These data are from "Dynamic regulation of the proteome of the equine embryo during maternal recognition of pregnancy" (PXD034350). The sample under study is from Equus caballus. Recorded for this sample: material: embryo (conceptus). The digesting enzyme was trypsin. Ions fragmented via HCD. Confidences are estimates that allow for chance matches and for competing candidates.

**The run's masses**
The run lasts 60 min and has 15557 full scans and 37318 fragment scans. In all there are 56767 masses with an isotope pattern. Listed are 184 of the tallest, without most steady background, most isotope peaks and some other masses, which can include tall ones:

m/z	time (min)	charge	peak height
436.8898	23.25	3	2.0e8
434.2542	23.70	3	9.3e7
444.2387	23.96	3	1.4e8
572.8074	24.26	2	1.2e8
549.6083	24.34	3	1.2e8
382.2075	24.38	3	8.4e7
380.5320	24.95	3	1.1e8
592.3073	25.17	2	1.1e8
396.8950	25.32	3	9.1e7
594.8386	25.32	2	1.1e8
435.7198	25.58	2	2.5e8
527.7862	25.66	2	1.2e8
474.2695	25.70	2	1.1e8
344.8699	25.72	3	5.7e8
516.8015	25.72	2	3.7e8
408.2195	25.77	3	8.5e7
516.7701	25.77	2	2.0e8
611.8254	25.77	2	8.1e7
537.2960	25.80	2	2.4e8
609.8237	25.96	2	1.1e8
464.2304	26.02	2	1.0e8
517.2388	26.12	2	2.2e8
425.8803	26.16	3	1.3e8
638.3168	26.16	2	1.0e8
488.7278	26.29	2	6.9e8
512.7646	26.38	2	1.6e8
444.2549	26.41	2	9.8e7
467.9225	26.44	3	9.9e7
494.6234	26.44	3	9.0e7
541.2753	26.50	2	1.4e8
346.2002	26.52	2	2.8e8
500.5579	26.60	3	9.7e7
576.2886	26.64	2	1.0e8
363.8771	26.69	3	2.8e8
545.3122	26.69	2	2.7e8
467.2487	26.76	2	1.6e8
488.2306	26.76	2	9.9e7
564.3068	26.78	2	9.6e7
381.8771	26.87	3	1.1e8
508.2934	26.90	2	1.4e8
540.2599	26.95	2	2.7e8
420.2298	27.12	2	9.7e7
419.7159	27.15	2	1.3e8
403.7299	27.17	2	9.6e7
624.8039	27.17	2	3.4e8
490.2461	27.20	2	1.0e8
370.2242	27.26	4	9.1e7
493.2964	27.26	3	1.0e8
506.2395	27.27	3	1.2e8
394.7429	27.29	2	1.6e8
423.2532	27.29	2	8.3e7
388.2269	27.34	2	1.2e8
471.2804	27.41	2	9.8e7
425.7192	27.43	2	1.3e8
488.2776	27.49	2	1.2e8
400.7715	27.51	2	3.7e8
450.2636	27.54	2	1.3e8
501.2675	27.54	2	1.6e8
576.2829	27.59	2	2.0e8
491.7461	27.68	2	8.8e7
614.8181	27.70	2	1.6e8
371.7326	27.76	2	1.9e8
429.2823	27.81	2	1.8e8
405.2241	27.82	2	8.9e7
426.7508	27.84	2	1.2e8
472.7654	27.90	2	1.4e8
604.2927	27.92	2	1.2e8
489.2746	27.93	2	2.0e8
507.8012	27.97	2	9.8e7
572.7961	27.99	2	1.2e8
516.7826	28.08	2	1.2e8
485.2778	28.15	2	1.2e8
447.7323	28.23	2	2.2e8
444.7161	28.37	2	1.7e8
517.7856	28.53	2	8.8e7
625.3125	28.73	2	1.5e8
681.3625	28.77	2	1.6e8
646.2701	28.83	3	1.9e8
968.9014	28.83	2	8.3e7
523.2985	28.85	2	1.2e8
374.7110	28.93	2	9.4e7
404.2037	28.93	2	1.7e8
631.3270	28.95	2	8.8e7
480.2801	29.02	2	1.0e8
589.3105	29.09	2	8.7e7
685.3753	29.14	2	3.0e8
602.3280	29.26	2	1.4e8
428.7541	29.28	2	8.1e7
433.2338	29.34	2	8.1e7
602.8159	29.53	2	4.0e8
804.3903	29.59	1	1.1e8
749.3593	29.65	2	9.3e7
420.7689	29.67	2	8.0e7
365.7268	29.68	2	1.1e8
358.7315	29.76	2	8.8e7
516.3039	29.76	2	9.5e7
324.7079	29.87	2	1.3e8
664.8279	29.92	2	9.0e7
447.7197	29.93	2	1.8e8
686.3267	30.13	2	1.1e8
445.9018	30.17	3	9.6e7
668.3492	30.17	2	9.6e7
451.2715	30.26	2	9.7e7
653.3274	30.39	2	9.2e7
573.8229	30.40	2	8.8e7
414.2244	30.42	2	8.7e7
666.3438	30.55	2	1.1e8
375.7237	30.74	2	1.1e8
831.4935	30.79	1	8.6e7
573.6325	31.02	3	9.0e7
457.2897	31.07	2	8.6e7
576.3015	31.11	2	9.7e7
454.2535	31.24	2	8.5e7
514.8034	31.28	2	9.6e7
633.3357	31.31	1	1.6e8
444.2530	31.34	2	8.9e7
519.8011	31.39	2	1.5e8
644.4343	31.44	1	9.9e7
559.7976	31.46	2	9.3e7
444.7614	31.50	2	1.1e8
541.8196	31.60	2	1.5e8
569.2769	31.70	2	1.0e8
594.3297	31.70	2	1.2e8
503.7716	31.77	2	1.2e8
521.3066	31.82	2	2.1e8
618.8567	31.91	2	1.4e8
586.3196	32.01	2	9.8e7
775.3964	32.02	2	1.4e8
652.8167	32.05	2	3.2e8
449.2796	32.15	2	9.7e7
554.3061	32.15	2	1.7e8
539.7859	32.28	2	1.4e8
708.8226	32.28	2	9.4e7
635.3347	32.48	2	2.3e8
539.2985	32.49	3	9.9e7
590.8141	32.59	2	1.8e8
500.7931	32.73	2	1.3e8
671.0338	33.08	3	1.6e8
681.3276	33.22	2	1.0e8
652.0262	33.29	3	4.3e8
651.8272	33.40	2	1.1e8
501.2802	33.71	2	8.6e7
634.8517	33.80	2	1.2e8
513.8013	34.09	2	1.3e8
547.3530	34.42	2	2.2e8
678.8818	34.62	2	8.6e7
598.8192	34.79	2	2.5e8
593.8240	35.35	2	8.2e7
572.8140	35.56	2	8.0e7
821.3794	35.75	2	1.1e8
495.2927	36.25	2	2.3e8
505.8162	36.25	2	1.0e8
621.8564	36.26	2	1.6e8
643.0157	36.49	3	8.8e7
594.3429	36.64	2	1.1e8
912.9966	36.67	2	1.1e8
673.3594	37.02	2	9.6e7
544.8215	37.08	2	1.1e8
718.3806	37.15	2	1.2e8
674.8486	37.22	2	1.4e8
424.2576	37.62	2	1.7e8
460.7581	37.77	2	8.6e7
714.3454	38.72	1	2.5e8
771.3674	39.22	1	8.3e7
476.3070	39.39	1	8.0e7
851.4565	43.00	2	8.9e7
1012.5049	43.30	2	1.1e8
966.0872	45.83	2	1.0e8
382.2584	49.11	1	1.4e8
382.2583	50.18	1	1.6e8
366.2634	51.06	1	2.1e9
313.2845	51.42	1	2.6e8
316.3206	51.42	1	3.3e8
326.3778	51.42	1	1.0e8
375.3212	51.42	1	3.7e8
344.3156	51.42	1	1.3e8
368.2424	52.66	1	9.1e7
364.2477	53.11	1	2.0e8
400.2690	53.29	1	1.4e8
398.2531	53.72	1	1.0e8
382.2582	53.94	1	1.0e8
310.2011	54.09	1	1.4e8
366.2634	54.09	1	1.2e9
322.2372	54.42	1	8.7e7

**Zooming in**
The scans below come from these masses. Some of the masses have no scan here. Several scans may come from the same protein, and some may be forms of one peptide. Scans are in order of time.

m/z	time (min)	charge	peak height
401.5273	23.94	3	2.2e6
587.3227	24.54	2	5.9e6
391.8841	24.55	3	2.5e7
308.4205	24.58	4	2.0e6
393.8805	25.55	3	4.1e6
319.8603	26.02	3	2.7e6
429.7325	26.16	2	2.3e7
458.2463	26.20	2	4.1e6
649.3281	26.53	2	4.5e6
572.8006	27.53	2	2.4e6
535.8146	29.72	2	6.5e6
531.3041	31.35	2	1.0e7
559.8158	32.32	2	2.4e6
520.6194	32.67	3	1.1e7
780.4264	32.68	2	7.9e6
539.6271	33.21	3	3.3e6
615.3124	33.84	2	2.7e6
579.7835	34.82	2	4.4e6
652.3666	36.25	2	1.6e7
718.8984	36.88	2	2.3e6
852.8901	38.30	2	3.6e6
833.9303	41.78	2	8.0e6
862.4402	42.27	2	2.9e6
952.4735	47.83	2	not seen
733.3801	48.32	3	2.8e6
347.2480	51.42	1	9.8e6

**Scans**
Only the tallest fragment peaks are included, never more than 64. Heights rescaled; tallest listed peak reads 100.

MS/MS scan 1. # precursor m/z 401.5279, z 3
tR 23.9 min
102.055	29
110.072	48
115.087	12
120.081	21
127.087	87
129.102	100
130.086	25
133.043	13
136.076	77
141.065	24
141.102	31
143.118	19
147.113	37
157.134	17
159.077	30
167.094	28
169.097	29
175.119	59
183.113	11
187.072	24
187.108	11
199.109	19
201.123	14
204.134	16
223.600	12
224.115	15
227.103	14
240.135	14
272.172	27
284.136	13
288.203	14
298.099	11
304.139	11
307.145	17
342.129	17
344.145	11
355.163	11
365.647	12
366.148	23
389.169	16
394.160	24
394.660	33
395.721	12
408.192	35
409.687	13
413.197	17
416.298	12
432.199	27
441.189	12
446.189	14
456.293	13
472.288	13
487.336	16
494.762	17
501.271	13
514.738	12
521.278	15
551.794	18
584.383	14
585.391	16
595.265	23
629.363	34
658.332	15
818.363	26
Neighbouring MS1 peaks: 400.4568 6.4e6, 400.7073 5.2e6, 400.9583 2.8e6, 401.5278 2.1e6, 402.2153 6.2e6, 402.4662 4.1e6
Interpretation: VGEVC[Carbamidomethyl]HITC[Carbamidomethyl]K [secure, 99%]
Source protein: peptidylprolyl isomerase (FKBP4, A0A3Q2HX27)
Ion assignments: 129.102 -> a2, 110.072 -> imm H, 147.113 -> y1, 408.192 -> y3, 102.055 -> imm E, 818.363 -> y6, 130.086 -> y1-17, 307.145 -> y2, 658.332 -> y5, 521.278 -> y4, 133.043 -> imm C(cam), 409.687 -> y6^2, 514.738 -> y8-18^2

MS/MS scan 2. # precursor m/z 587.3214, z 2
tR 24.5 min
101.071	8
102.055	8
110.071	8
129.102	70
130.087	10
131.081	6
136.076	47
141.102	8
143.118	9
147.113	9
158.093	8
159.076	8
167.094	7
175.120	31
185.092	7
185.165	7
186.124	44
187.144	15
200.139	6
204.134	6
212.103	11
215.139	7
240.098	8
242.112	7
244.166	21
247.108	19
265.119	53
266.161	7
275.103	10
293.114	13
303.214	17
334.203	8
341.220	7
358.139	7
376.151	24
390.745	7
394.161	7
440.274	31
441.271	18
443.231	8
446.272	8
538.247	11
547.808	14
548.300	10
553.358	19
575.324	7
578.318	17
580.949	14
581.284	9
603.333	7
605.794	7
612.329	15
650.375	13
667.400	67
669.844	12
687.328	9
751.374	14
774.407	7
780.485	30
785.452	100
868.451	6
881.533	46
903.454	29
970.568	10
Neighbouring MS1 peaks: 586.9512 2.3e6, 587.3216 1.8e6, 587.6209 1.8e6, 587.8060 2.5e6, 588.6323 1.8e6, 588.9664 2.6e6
Interpretation: EYTINIHKR [secure, 99%]
Source protein: Large ribosomal subunit protein eL31 (RPL31, F6YC23)
Ion assignments: 667.400 -> y5, 265.119 -> a2, 136.076 -> imm Y, 881.533 -> y7, 440.274 -> y3, 175.120 -> y1, 780.485 -> y6, 376.151 -> b3-18, 553.358 -> y4, 441.271 -> y7^2, 303.214 -> y2, 578.318 -> p-18^2, 187.144 -> int. TI-28, 650.375 -> y5-17, 293.114 -> b2, 275.103 -> b2-18, 110.071 -> imm H, 158.093 -> y1-17, 102.055 -> a1, 334.203 -> y5^2, 215.139 -> int. TI, 394.161 -> b3, 341.220 -> int. INI, 390.745 -> y6^2, 266.161 -> int. HK

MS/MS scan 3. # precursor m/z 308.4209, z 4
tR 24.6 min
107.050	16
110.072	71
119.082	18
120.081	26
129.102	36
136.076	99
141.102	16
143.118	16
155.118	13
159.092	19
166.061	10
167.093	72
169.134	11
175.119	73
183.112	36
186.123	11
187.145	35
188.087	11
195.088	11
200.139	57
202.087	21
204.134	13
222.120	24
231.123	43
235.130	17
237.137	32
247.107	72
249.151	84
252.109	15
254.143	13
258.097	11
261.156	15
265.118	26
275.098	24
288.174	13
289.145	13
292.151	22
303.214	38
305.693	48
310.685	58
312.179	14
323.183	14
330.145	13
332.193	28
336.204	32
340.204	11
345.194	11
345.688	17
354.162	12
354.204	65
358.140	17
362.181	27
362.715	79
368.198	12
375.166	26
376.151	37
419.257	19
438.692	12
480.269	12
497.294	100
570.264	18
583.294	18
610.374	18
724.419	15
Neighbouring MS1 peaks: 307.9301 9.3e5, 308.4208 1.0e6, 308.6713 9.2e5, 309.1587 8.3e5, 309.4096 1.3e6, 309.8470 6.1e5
Against scan 2, the neutral mass is about 57.03 Da heavier. Shared peaks include scan 2's y1 and y2. Moved by the same mass, divided by the ion's charge: that scan's y3 to 497.294, y4 to 610.374, y5 to 724.419, y5^2 to 362.715, y6^2 to 419.257.
Interpretation: EYTINIH[Carbamidomethyl]KR [favoured, 75%] / something else [outside chance, 25%]
Source protein: Large ribosomal subunit protein eL31 (RPL31, F6YC23), if the peptide is right
Ion assignments: 497.294 -> y3, 136.076 -> imm Y, 249.151 -> y3^2, 362.715 -> y5^2, 175.119 -> y1, 110.072 -> imm H, 354.204 -> y5-17^2, 305.693 -> y4^2, 303.214 -> y2, 376.151 -> b3-18, 265.118 -> a2, 419.257 -> y6^2, 610.374 -> y4, 724.419 -> y5, 323.183 -> int. H[Carbamidomethyl]K, 204.134 -> y4^3, 480.269 -> y3-17

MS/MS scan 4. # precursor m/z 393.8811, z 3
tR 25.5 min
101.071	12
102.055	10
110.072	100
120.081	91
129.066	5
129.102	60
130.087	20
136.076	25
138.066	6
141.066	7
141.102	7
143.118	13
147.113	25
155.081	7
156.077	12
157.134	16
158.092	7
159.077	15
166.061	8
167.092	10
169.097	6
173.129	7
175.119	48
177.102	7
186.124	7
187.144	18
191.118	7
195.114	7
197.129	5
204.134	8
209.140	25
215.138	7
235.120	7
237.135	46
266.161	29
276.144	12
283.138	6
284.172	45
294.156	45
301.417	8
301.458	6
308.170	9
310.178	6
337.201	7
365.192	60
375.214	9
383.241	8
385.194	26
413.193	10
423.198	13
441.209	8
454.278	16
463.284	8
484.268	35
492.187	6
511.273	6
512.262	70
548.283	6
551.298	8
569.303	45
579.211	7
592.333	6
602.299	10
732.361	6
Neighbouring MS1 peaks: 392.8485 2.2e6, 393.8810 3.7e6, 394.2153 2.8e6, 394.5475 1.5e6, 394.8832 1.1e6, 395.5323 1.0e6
Interpretation: HVGAFVDAVHK [secure, 99%]
Source protein: Uroporphyrinogen decarboxylase (UROD, A0A3Q2I0X0)
Ion assignments: 110.072 -> imm H, 120.081 -> imm F, 512.262 -> b5, 129.102 -> y1-18, 365.192 -> b4, 237.135 -> b2, 569.303 -> y5, 294.156 -> b3, 284.172 -> y2, 484.268 -> a5, 266.161 -> a3, 209.140 -> a2, 147.113 -> y1, 130.087 -> y1-17, 454.278 -> y4, 423.198 -> int. DAVH, 276.144 -> b3-18, 101.071 -> int. GA-28, 308.170 -> int. AVH, 383.241 -> y3, 551.298 -> y5-18, 337.201 -> a4, 129.066 -> int. GA

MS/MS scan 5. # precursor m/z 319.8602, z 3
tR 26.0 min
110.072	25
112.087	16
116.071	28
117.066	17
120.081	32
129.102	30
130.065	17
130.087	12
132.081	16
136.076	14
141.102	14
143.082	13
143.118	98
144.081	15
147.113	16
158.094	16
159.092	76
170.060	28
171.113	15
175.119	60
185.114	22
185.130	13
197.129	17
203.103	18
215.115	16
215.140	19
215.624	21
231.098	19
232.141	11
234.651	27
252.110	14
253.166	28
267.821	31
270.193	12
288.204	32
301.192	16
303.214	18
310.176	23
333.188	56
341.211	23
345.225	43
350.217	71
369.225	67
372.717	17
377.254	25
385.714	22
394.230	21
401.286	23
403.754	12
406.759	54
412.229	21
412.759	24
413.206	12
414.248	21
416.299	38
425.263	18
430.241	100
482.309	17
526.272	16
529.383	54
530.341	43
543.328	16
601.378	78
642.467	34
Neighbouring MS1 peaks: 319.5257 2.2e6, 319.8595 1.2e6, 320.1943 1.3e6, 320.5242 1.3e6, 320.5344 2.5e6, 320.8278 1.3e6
Interpretation: AVWAK[Carbamidomethyl]GIR [probable, 90%]
Source protein: Large ribosomal subunit protein eL31 (RPL31, F6YC23)
Ion assignments: 143.118 -> a2, 601.378 -> y5, 159.092 -> imm W, 175.119 -> y1, 345.225 -> y3, 530.341 -> y4, 288.204 -> y2, 394.230 -> y6^2, 158.094 -> y1-17, 112.087 -> imm R-17, 301.192 -> y5^2, 171.113 -> b2, 270.193 -> y2-18

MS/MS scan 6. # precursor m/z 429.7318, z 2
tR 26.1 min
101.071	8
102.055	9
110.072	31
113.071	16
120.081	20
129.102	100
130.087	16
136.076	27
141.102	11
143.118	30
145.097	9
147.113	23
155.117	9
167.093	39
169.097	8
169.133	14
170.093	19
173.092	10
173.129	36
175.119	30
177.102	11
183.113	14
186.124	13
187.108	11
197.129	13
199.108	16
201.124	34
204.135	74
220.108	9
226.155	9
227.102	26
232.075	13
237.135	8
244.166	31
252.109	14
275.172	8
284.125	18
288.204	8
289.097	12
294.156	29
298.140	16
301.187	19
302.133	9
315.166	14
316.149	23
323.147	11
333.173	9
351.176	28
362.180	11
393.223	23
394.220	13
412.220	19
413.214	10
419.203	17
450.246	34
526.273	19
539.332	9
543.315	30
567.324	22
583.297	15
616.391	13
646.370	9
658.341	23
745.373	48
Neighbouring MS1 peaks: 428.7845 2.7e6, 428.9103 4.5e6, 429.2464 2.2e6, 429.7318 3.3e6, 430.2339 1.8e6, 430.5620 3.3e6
Interpretation: LSDIPEGK [secure, 99%]
Source protein: Cytochrome b-c1 complex subunit Rieske, mitochondrial (UQCRFS1, F6QGE9)
Ion assignments: 129.102 -> y1-18, 204.135 -> y2, 745.373 -> y7, 173.129 -> a2, 201.124 -> b2, 543.315 -> y5, 658.341 -> y6, 147.113 -> y1, 316.149 -> b3, 412.220 -> y4-18, 284.125 -> int. PEG, 298.140 -> b3-18, 130.087 -> y1-17, 315.166 -> y3-18, 183.113 -> b2-18, 186.124 -> y2-18, 187.108 -> y2-17, 102.055 -> imm E, 333.173 -> y3

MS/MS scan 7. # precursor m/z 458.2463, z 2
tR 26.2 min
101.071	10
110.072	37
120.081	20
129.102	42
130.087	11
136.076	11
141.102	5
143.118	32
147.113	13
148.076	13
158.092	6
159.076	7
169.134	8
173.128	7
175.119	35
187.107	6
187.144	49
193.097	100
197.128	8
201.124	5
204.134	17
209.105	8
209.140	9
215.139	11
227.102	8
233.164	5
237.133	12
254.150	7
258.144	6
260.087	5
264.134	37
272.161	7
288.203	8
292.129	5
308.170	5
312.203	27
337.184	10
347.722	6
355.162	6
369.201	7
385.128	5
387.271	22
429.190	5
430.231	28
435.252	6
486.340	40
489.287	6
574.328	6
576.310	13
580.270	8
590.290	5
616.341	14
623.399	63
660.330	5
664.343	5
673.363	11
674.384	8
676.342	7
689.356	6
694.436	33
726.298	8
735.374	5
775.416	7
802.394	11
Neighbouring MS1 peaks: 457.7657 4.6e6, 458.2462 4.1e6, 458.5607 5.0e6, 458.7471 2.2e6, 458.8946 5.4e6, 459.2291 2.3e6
Interpretation: LSD[Carbamidomethyl]IPEGK [outside chance, 30%] / [Carbamidomethyl]-LSDIPEGK [outside chance, 5%] / something else [favoured, 65%]
Source protein: Cytochrome b-c1 complex subunit Rieske, mitochondrial (UQCRFS1, F6QGE9), if the peptide is right
Ion assignments (first sequence): 129.102 -> y1-18, 430.231 -> y4, 204.134 -> y2, 147.113 -> y1, 802.394 -> y7, 130.087 -> y1-17, 173.128 -> a2, 272.161 -> y5^2, 355.162 -> b3-18, 187.107 -> y2-17, 201.124 -> b2

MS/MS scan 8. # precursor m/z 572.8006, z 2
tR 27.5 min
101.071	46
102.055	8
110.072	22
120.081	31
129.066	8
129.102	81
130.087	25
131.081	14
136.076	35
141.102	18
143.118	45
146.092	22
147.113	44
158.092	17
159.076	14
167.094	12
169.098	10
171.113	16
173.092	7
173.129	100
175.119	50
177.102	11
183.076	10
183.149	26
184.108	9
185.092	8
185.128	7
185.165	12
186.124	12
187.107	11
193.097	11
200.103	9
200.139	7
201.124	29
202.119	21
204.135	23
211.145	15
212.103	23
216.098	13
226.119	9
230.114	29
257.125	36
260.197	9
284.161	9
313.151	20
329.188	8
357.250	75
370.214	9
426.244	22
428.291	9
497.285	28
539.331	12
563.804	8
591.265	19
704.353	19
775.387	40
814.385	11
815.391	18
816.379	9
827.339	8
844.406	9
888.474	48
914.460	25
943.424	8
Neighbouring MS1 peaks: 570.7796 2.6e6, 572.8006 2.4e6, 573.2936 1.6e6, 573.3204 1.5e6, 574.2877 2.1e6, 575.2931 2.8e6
Interpretation: [Carbamidomethyl]-AQLAIC[Carbamidomethyl]QQR [probable, 85%] / something else [outside chance, 15%]
Source protein: peptidylprolyl isomerase (FKBP4, A0A3Q2HX27)
Ion assignments: 175.119 -> y1, 888.474 -> y7, 101.071 -> a1, 775.387 -> y6, 257.125 -> b2, 704.353 -> y5, 591.265 -> y4, 158.092 -> y1-17, 129.066 -> b1

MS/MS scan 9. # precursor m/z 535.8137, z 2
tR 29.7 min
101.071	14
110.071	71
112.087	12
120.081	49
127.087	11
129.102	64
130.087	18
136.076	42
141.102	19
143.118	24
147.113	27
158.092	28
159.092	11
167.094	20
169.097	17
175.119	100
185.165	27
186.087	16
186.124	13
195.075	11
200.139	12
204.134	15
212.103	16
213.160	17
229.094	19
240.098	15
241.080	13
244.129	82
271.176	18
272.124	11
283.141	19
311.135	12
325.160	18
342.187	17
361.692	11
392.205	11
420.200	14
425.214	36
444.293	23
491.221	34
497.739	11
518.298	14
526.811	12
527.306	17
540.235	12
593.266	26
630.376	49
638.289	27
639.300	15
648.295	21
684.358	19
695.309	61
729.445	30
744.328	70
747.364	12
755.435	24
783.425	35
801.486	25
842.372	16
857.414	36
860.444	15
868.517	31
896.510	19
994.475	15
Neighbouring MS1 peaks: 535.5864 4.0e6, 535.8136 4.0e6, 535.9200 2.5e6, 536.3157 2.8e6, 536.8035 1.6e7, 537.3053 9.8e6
Interpretation: ANRVWGVLR [secure, 99%]
Source protein: Beta-hexosaminidase (HEXB, F6VE62)
Ion assignments: 175.119 -> y1, 630.376 -> y5, 783.425 -> b7, 868.517 -> y7-17, 729.445 -> y6, 158.092 -> a2, 755.435 -> a7, 444.293 -> y4, 896.510 -> b8, 684.358 -> b6, 271.176 -> y2-17, 325.160 -> b3-17, 342.187 -> b3, 527.306 -> p-17^2, 186.087 -> b2, 112.087 -> imm R-17, 526.811 -> p-18^2, 159.092 -> imm W
Likely interfering peptide: QEAPGQHLGFDYSR (3+), giving 425.214 -> y3, 744.328 -> y6, 857.414 -> y7, 994.475 -> y8

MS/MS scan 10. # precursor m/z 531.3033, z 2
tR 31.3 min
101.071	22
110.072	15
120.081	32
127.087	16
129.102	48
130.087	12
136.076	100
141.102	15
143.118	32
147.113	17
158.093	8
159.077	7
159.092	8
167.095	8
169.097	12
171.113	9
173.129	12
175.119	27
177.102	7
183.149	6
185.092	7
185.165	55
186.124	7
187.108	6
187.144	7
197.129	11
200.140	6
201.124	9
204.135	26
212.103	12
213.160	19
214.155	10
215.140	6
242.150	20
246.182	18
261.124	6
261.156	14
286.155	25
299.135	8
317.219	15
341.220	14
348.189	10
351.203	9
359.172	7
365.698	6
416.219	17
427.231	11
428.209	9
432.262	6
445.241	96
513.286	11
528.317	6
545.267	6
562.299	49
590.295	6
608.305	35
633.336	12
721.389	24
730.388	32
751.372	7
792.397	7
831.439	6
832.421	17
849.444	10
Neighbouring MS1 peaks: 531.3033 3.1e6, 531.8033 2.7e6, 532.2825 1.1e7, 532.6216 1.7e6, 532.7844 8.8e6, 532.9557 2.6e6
Interpretation: VLQLYPSNK [secure, 99%]
Source protein: peptidylprolyl isomerase (FKBP4, A0A3Q2HX27)
Ion assignments: 136.076 -> imm Y, 445.241 -> y4, 185.165 -> a2, 129.102 -> y1-18, 608.305 -> y5, 721.389 -> y6, 101.071 -> imm Q, 242.150 -> int. LQ, 213.160 -> b2, 832.421 -> y7-17, 147.113 -> y1, 416.219 -> y7-18^2, 341.220 -> b3, 261.156 -> y2, 130.087 -> y1-17, 427.231 -> y4-18, 849.444 -> y7, 214.155 -> int. LQ-28, 348.189 -> y3, 299.135 -> int. PSN, 185.092 -> int. PS, 590.295 -> y5-18, 261.124 -> int. YP, 831.439 -> y7-18

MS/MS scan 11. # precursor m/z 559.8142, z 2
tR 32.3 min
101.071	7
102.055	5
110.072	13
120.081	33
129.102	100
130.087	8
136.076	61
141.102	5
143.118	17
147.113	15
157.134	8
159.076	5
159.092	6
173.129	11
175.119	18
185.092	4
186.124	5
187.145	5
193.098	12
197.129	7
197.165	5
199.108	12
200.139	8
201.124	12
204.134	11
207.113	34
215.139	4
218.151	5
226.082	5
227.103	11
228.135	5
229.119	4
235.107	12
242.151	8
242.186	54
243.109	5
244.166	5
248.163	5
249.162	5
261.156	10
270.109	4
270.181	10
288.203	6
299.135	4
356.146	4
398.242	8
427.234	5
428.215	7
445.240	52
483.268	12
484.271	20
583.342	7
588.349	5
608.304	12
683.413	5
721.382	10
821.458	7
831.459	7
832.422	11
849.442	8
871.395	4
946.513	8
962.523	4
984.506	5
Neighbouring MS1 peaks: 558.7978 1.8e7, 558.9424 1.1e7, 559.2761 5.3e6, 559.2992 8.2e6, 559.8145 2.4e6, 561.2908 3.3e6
Compared with scan 10, the neutral mass is about 57.02 Da heavier. Recurring here: that scan's y1, y2, y4, y5, y6 and y7. Shifted by that mass: that scan's b2 to 270.181, b3 to 398.242.
Interpretation: [Carbamidomethyl]-VLQLYPSNK [probable, 85%] / something else [outside chance, 15%]
Source protein: peptidylprolyl isomerase (FKBP4, A0A3Q2HX27)
Ion assignments: 129.102 -> a1, 136.076 -> imm Y, 242.186 -> a2, 445.240 -> y4, 147.113 -> y1, 608.304 -> y5, 832.422 -> y7-17, 270.181 -> b2, 261.156 -> y2, 721.382 -> y6, 849.442 -> y7, 398.242 -> b3, 130.087 -> y1-17, 242.151 -> int. LQ, 428.215 -> y4-17, 101.071 -> imm Q, 427.234 -> y4-18, 185.092 -> int. PS, 299.135 -> int. PSN, 962.523 -> y8

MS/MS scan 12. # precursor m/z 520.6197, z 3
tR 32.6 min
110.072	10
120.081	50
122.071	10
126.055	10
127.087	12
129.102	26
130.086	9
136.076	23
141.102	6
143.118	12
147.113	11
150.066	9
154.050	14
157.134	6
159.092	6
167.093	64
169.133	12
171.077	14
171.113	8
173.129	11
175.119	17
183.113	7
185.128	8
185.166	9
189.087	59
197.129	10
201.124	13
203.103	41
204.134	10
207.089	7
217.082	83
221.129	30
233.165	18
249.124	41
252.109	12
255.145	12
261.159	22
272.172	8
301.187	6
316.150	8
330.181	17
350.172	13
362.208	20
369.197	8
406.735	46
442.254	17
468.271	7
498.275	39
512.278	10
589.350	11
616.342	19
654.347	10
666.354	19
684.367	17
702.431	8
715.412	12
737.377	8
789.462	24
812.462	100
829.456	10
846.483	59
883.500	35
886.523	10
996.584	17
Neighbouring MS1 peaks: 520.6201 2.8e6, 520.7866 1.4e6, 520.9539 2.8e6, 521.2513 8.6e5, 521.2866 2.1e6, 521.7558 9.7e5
Interpretation: SEVTFLAPVTRPDK [secure, 99%]
Source protein: Fumarylacetoacetate hydrolase domain containing 2A (FAHD2A, A0A5F5PJB5)
Ion assignments: 812.462 -> y7, 217.082 -> b2, 189.087 -> a2, 120.081 -> imm F, 406.735 -> y7^2, 883.500 -> y8, 129.102 -> y1-18, 362.208 -> int. TFL, 616.342 -> y5, 666.354 -> int. PVTRPD, 442.254 -> y8^2, 996.584 -> y9, 715.412 -> y6, 147.113 -> y1, 130.086 -> y1-17, 316.150 -> b3

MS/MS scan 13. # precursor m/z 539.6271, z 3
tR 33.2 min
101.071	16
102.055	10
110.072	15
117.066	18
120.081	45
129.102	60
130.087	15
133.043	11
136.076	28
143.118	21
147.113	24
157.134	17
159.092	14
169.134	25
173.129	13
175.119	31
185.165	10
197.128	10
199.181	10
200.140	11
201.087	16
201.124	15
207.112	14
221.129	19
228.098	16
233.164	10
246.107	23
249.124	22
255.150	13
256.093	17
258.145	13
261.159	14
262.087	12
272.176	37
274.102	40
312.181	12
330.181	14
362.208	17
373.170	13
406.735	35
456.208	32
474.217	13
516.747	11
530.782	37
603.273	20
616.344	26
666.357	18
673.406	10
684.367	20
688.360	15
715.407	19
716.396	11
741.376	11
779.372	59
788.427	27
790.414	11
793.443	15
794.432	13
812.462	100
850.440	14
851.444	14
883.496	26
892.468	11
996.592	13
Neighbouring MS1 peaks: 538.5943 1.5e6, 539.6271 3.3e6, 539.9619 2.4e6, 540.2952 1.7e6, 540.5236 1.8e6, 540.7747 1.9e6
Relative to scan 12, the neutral mass is about 57.02 Da heavier. Recurring here: scan 12's y1, y5, y6, y7, y7^2, y8 and y9. Shifted by that mass: scan 12's b2 to 274.102, b3 to 373.170.
Interpretation: [Carbamidomethyl]-SEVTFLAPVTRPDK [favoured, 65%] / SE[Carbamidomethyl]VTFLAPVTRPDK [outside chance, 5%] / something else [outside chance, 30%]
Source protein: Fumarylacetoacetate hydrolase domain containing 2A (FAHD2A, A0A5F5PJB5), if the peptide is right
Ion assignments (first sequence): 812.462 -> y7, 129.102 -> y1-18, 120.081 -> imm F, 274.102 -> b2, 406.735 -> y7^2, 456.208 -> b4-18, 616.344 -> y5, 883.496 -> y8, 147.113 -> y1, 246.107 -> a2, 603.273 -> b5-18, 715.407 -> y6, 666.357 -> int. PVTRPD, 117.066 -> a1, 256.093 -> b2-18, 362.208 -> int. TFL, 130.087 -> y1-17, 996.592 -> y9, 258.145 -> y4^2, 373.170 -> b3, 474.217 -> b4, 102.055 -> imm E

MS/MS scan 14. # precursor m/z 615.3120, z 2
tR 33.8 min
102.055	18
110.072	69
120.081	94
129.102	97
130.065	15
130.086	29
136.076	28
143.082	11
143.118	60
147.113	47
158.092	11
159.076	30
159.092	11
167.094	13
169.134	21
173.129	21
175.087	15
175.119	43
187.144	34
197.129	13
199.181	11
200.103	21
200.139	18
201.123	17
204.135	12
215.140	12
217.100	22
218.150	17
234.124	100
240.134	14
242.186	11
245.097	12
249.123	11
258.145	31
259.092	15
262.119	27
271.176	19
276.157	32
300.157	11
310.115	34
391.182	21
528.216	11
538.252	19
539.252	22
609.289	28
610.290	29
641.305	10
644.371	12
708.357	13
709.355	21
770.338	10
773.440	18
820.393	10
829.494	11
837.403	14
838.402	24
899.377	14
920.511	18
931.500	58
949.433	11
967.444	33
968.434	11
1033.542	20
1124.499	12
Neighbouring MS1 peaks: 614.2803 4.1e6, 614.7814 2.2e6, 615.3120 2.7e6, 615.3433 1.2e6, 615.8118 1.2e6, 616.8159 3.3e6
Interpretation: DGHFALEELAK [secure, 99%]
Source protein: Uroporphyrinogen decarboxylase (UROD, A0A3Q2I0X0)
Ion assignments: 129.102 -> y1-18, 120.081 -> imm F, 110.072 -> imm H, 147.113 -> y1, 310.115 -> b3, 130.086 -> y1-17, 102.055 -> imm E, 773.440 -> y7, 200.139 -> y2-18, 920.511 -> y8, 218.150 -> y2, 201.123 -> y2-17, 528.216 -> b5, 770.338 -> b7, 641.305 -> b6

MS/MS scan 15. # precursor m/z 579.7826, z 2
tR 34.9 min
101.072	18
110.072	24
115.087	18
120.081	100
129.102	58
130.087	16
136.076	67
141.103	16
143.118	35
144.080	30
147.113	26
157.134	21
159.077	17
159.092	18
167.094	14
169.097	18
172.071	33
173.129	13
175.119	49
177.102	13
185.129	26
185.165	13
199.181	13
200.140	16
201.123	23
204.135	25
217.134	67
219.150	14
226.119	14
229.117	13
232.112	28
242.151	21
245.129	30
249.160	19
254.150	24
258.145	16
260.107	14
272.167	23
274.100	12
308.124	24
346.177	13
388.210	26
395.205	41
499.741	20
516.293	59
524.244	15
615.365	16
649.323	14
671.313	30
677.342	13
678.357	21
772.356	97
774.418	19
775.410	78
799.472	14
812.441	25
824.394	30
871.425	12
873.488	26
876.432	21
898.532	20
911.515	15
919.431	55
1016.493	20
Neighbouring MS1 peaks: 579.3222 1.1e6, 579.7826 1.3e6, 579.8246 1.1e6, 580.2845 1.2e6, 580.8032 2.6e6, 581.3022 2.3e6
Interpretation: AAPFTFE[Carbamidomethyl]YR [uncertain, 40%] / something else [uncertain, 60%]
Source protein: inorganic diphosphatase (PPA1, L7MRR5), if the peptide is right
Ion assignments: 120.081 -> imm F, 772.356 -> y5, 136.076 -> imm Y, 919.431 -> y6, 175.119 -> y1, 671.313 -> y4, 1016.493 -> y7, 499.741 -> y7-18^2, 115.087 -> a2, 524.244 -> y3, 346.177 -> int. PFT

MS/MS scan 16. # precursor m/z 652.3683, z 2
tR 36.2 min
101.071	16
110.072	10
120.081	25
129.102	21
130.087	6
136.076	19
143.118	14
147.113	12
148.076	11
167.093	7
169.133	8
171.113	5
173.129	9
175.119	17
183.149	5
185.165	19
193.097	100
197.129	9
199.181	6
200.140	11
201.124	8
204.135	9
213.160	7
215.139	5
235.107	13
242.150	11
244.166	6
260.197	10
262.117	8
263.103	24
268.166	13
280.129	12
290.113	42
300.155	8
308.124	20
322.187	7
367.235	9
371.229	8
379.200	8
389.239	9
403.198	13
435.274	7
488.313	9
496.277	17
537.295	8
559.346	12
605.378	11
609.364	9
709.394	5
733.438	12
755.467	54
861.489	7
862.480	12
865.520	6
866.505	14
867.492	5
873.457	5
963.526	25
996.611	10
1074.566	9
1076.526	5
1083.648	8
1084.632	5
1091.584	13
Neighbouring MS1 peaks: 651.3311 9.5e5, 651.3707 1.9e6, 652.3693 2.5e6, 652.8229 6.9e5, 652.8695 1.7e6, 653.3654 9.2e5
Interpretation: VLQTEQGLLFR [probable, 90%]
Source protein: Semaphorin 3G (SEMA3G, A0A9L0TEJ5)
Ion assignments: 120.081 -> imm F, 963.526 -> y8, 185.165 -> a2, 175.119 -> y1, 101.071 -> imm Q, 1091.584 -> y9, 733.438 -> y6, 862.480 -> y7, 605.378 -> y5, 1074.566 -> y9-17, 537.295 -> y9-18^2, 435.274 -> y3, 322.187 -> y2, 213.160 -> b2

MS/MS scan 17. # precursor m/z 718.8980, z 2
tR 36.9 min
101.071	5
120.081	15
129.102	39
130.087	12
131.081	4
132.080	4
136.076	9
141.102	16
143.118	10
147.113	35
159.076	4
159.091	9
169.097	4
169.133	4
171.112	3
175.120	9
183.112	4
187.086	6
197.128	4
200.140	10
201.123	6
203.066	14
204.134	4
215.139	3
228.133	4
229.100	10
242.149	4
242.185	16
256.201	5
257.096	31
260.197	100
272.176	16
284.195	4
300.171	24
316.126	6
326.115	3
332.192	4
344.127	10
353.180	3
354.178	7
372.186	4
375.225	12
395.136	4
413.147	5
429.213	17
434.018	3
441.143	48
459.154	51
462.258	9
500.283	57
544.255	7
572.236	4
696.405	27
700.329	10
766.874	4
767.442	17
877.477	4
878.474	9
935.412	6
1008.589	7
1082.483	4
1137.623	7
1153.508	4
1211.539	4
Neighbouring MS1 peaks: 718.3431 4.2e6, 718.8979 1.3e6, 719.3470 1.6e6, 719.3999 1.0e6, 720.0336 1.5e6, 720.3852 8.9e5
Interpretation: LWELQAPVPAGQK [secure, 99%]
Source protein: Sulfite oxidase, mitochondrial (SUOX, A0A9L0RRY7)
Ion assignments: 500.283 -> y5, 129.102 -> y1-18, 147.113 -> y1, 696.405 -> y7, 300.171 -> b2, 767.442 -> y8, 429.213 -> b3, 272.176 -> a2, 130.087 -> y1-17, 159.091 -> imm W, 878.474 -> y9-17, 1137.623 -> y11, 354.178 -> int. PAGQ, 1008.589 -> y10, 101.071 -> imm Q, 332.192 -> y3

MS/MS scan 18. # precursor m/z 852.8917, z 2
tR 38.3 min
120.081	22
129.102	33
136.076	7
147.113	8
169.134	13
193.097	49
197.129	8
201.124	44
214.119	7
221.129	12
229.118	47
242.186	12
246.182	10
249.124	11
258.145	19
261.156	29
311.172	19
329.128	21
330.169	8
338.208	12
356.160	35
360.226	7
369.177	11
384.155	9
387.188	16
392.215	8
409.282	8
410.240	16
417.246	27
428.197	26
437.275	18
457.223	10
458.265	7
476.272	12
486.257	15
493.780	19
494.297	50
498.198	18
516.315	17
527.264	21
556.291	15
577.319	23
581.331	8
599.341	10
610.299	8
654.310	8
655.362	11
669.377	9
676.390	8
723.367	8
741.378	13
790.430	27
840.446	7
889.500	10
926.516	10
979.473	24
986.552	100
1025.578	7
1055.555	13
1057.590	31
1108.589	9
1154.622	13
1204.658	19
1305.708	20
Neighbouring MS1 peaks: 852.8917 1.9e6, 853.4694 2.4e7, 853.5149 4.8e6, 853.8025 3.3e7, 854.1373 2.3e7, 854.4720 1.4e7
Interpretation: [Carbamidomethyl]-YYNVEPLDFDGTSK [uncertain, 40%] / something else [uncertain, 60%]
Source protein: Beta-hexosaminidase (HEXB, F6VE62), if the peptide is right
Ion assignments: 193.097 -> a1, 356.160 -> a2, 129.102 -> y1-18, 979.473 -> y9, 120.081 -> imm F, 498.198 -> b3, 384.155 -> b2, 392.215 -> y4, 654.310 -> y6, 147.113 -> y1, 136.076 -> imm Y

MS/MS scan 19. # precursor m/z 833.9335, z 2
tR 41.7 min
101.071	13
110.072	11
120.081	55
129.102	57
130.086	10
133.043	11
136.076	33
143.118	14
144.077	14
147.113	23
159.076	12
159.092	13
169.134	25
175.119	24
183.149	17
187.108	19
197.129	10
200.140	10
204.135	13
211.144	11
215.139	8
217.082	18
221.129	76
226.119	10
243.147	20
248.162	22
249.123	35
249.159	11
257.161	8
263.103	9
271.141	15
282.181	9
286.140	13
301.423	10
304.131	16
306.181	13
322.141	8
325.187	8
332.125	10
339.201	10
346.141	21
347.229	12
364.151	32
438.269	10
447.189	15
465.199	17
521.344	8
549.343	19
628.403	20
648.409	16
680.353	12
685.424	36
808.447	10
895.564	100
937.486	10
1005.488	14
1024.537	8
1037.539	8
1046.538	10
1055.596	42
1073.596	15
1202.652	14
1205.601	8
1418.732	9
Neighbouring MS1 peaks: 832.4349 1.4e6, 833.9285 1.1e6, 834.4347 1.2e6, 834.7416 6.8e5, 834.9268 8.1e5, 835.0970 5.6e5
Interpretation: TFDTFC[Carbamidomethyl]PLGPALVTK [secure, 99%]
Source protein: Fumarylacetoacetate hydrolase domain containing 2A (FAHD2A, A0A5F5PJB5)
Ion assignments: 895.564 -> y9, 221.129 -> a2, 129.102 -> y1-18, 120.081 -> imm F, 1055.596 -> y10, 685.424 -> y7, 249.123 -> b2, 364.151 -> b3, 147.113 -> y1, 248.162 -> y2, 346.141 -> b3-18, 628.403 -> y6, 549.343 -> int. PLGPAL, 217.082 -> int. DT, 183.149 -> int. PL-28, 465.199 -> b4, 447.189 -> b4-18, 1202.652 -> y11, 347.229 -> y3, 133.043 -> imm C(cam), 211.144 -> int. PL, 130.086 -> y1-17, 339.201 -> int. LGPA, 226.119 -> int. GPA, 282.181 -> int. PAL, 263.103 -> int. FD, 1418.732 -> y13

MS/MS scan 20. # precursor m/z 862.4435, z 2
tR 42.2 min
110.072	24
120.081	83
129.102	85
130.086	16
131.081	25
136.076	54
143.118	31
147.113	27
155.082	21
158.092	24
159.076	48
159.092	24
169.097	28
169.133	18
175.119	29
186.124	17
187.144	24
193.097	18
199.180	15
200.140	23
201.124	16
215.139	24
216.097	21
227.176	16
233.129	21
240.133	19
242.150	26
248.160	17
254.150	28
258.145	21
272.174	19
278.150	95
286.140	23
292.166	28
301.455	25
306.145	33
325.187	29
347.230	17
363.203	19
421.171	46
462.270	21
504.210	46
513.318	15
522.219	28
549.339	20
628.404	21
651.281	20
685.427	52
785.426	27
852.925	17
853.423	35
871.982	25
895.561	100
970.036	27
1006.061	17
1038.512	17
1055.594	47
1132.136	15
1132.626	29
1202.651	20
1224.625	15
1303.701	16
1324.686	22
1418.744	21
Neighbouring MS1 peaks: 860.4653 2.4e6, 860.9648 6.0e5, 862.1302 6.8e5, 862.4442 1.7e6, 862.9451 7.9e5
Relative to scan 19, this peptide measures about 57.02 Da heavier. Shared peaks include scan 19's y2, y3, y6, y7, y9, y10, y11 and y13. Shifted by that mass: scan 19's b2 to 306.145, b3 to 421.171, b4 to 522.219.
Interpretation: [Carbamidomethyl]-TFDTFC[Carbamidomethyl]PLGPALVTK [probable, 90%]
Source protein: Fumarylacetoacetate hydrolase domain containing 2A (FAHD2A, A0A5F5PJB5)
Ion assignments: 895.561 -> y9, 278.150 -> a2, 129.102 -> y1-18, 120.081 -> imm F, 685.427 -> y7, 159.076 -> b1, 1055.594 -> y10, 421.171 -> b3, 504.210 -> b4-18, 306.145 -> b2, 169.097 -> int. PA, 522.219 -> b4, 147.113 -> y1, 131.081 -> a1, 628.404 -> y6, 155.082 -> int. GP, 1418.744 -> y13, 651.281 -> b5-18, 1202.651 -> y11, 549.339 -> int. PLGPAL, 248.160 -> y2, 347.230 -> y3, 201.124 -> int. VT, 130.086 -> y1-17, 1303.701 -> y12

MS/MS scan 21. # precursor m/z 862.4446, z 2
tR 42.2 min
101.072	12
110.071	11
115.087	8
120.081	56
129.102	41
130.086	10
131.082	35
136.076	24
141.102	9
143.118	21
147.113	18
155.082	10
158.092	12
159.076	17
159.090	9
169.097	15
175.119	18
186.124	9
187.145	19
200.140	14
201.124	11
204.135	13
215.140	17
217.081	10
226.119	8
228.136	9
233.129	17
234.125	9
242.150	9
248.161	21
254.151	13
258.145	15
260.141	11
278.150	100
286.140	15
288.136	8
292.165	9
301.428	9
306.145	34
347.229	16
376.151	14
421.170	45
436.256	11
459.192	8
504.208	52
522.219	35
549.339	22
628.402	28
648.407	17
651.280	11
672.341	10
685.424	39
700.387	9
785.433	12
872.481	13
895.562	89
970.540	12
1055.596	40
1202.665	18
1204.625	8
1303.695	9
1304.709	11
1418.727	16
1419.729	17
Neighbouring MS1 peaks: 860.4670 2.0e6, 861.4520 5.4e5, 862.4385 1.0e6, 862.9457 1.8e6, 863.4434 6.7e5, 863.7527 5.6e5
The same precursor as scan 20 and at about the same time. Recurring here: scan 20's y2, y3, y6, y7, y9, y10, y11 and y13.
Interpretation: [Carbamidomethyl]-TFDTFC[Carbamidomethyl]PLGPALVTK [probable, 90%]
Source protein: Fumarylacetoacetate hydrolase domain containing 2A (FAHD2A, A0A5F5PJB5)
Ion assignments: 278.150 -> a2, 895.562 -> y9, 120.081 -> imm F, 504.208 -> b4-18, 421.170 -> b3, 129.102 -> y1-18, 1055.596 -> y10, 685.424 -> y7, 522.219 -> b4, 131.082 -> a1, 306.145 -> b2, 628.402 -> y6, 549.339 -> int. PLGPAL, 248.161 -> y2, 1202.665 -> y11, 147.113 -> y1, 1419.729 -> y13 13C, 159.076 -> b1, 1418.727 -> y13, 347.229 -> y3, 169.097 -> int. PA, 201.124 -> int. VT, 651.280 -> b5-18, 436.256 -> int. PLGPA, 130.086 -> y1-17, 217.081 -> int. DT, 155.082 -> int. GP, 141.102 -> int. PA-28, 226.119 -> int. GPA, 288.136 -> b2-18

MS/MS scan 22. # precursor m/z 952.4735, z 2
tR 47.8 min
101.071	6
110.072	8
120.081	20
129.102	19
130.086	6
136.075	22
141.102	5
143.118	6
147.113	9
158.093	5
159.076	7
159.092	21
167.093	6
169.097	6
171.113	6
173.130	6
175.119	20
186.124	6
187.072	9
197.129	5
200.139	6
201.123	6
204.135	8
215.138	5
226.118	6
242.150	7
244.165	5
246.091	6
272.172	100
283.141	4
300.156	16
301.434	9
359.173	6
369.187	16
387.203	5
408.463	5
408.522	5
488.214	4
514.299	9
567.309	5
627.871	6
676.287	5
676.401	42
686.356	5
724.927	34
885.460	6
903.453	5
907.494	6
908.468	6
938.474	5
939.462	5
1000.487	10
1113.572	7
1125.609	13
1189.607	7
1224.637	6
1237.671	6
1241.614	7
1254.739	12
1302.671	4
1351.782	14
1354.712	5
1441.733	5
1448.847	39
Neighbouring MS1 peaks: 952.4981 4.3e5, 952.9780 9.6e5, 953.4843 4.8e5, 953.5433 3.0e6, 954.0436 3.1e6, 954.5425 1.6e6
Interpretation: DALYSLQLDQAWLDPR [probable, 90%]
Source protein: Semaphorin 3G (SEMA3G, A0A9L0TEJ5)
Ion assignments: 272.172 -> y2, 136.075 -> imm Y, 159.092 -> imm W, 175.119 -> y1, 300.156 -> b3, 369.187 -> y3-18, 1000.487 -> y8, 187.072 -> b2, 1241.614 -> y10, 159.076 -> a2, 1113.572 -> y9, 101.071 -> imm Q, 885.460 -> y7, 387.203 -> y3, 686.356 -> y5, 1354.712 -> y11, 1441.733 -> y12, 158.093 -> y1-17

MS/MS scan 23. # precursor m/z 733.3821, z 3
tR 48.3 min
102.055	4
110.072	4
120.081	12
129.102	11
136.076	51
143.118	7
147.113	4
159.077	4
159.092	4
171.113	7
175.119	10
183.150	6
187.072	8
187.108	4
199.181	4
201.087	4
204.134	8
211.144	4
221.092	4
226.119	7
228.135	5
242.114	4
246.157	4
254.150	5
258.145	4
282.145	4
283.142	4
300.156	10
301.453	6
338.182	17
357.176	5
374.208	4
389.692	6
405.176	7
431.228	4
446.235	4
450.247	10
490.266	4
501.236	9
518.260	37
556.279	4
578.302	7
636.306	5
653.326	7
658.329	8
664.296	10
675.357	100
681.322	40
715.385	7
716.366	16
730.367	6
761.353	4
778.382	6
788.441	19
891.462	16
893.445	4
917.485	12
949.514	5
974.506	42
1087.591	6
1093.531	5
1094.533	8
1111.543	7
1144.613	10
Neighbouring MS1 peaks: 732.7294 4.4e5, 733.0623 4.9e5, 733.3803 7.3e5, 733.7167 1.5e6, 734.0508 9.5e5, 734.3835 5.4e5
Interpretation: [Carbamidomethyl]-SPYLYPLYGLGELPQGFAR [favoured, 70%] / something else [outside chance, 30%]
Source protein: Rab GDP dissociation inhibitor (GDI2, A0A9L0TG45), if the peptide is right
Ion assignments: 675.357 -> y6, 136.076 -> imm Y, 974.506 -> y9, 681.322 -> b5, 518.260 -> b4, 788.441 -> y7, 338.182 -> y6^2, 891.462 -> b7, 917.485 -> y8, 120.081 -> imm F, 175.119 -> y1, 450.247 -> y4, 1144.613 -> y11, 300.156 -> int. LGE, 658.329 -> y6-17, 187.072 -> int. GE, 1111.543 -> b9, 653.326 -> a5, 226.119 -> int. PQ, 578.302 -> y5, 143.118 -> int. GL-28, 171.113 -> int. GL, 405.176 -> b3, 778.382 -> b6, 183.150 -> int. PL-28, 1087.591 -> y10, 357.176 -> int. GLGE, 228.135 -> int. GLG, 1093.531 -> b9-18, 431.228 -> int. PLYG, 242.114 -> b2, 374.208 -> int. PYL, 490.266 -> a4, 282.145 -> int. LGE-18, 246.157 -> y2, 283.142 -> int. PQG, 221.092 -> int. YG, 102.055 -> imm E, 159.077 -> int. GE-28, 211.144 -> int. PL

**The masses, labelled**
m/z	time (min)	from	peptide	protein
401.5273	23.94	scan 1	VGEVC[Carbamidomethyl]HITC[Carbamidomethyl]K	FKBP4
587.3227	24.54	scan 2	EYTINIHKR	RPL31
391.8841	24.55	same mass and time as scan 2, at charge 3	EYTINIHKR	RPL31
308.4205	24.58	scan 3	EYTINIH[Carbamidomethyl]KR (uncertain)	RPL31, if the peptide is right
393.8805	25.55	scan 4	HVGAFVDAVHK	UROD
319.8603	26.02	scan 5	AVWAK[Carbamidomethyl]GIR	RPL31
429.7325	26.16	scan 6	LSDIPEGK	UQCRFS1
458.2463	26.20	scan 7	LSD[Carbamidomethyl]IPEGK (only a guess)	UQCRFS1, if the peptide is right
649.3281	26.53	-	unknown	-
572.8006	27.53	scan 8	[Carbamidomethyl]-AQLAIC[Carbamidomethyl]QQR	FKBP4
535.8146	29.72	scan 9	ANRVWGVLR	HEXB
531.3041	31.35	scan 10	VLQLYPSNK	FKBP4
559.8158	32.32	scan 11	[Carbamidomethyl]-VLQLYPSNK	FKBP4
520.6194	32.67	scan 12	SEVTFLAPVTRPDK	FAHD2A
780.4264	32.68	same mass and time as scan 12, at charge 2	SEVTFLAPVTRPDK	FAHD2A
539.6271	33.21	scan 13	[Carbamidomethyl]-SEVTFLAPVTRPDK (uncertain)	FAHD2A, if the peptide is right
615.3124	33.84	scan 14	DGHFALEELAK	UROD
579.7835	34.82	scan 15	AAPFTFE[Carbamidomethyl]YR (only a guess)	PPA1, if the peptide is right
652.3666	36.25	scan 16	VLQTEQGLLFR	SEMA3G
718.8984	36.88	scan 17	LWELQAPVPAGQK	SUOX
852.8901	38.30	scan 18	[Carbamidomethyl]-YYNVEPLDFDGTSK (only a guess)	HEXB, if the peptide is right
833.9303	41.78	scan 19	TFDTFC[Carbamidomethyl]PLGPALVTK	FAHD2A
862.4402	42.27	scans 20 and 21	[Carbamidomethyl]-TFDTFC[Carbamidomethyl]PLGPALVTK	FAHD2A
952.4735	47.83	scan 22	DALYSLQLDQAWLDPR	SEMA3G
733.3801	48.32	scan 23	[Carbamidomethyl]-SPYLYPLYGLGELPQGFAR (uncertain)	GDI2, if the peptide is right
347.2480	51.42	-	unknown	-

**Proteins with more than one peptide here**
- Scans 1, 8, 10 and 11: 3 peptides of peptidylprolyl isomerase (FKBP4, A0A3Q2HX27). These scans cover residues 99-108, 379-387 and 391-399 of its 463 residues.
- Scans 2 and 5: 2 peptides of Large ribosomal subunit protein eL31 (RPL31, F6YC23). These scans cover residues 24-32 and 71-78 of its 158 residues. Scan 3 may belong here too.
- Scans 4 and 14: 2 peptides of Uroporphyrinogen decarboxylase (UROD, A0A3Q2I0X0). These scans cover residues 356-366 and 441-451 of its 459 residues.
- Scans 12, 19, 20 and 21: 2 peptides of Fumarylacetoacetate hydrolase domain containing 2A (FAHD2A, A0A5F5PJB5). These scans cover residues 93-106 and 209-223 of its 337 residues. Scan 13 may belong here too.
- Scans 16 and 22: 2 peptides of Semaphorin 3G (SEMA3G, A0A9L0TEJ5). These scans cover residues 74-89 and 631-641 of its 770 residues.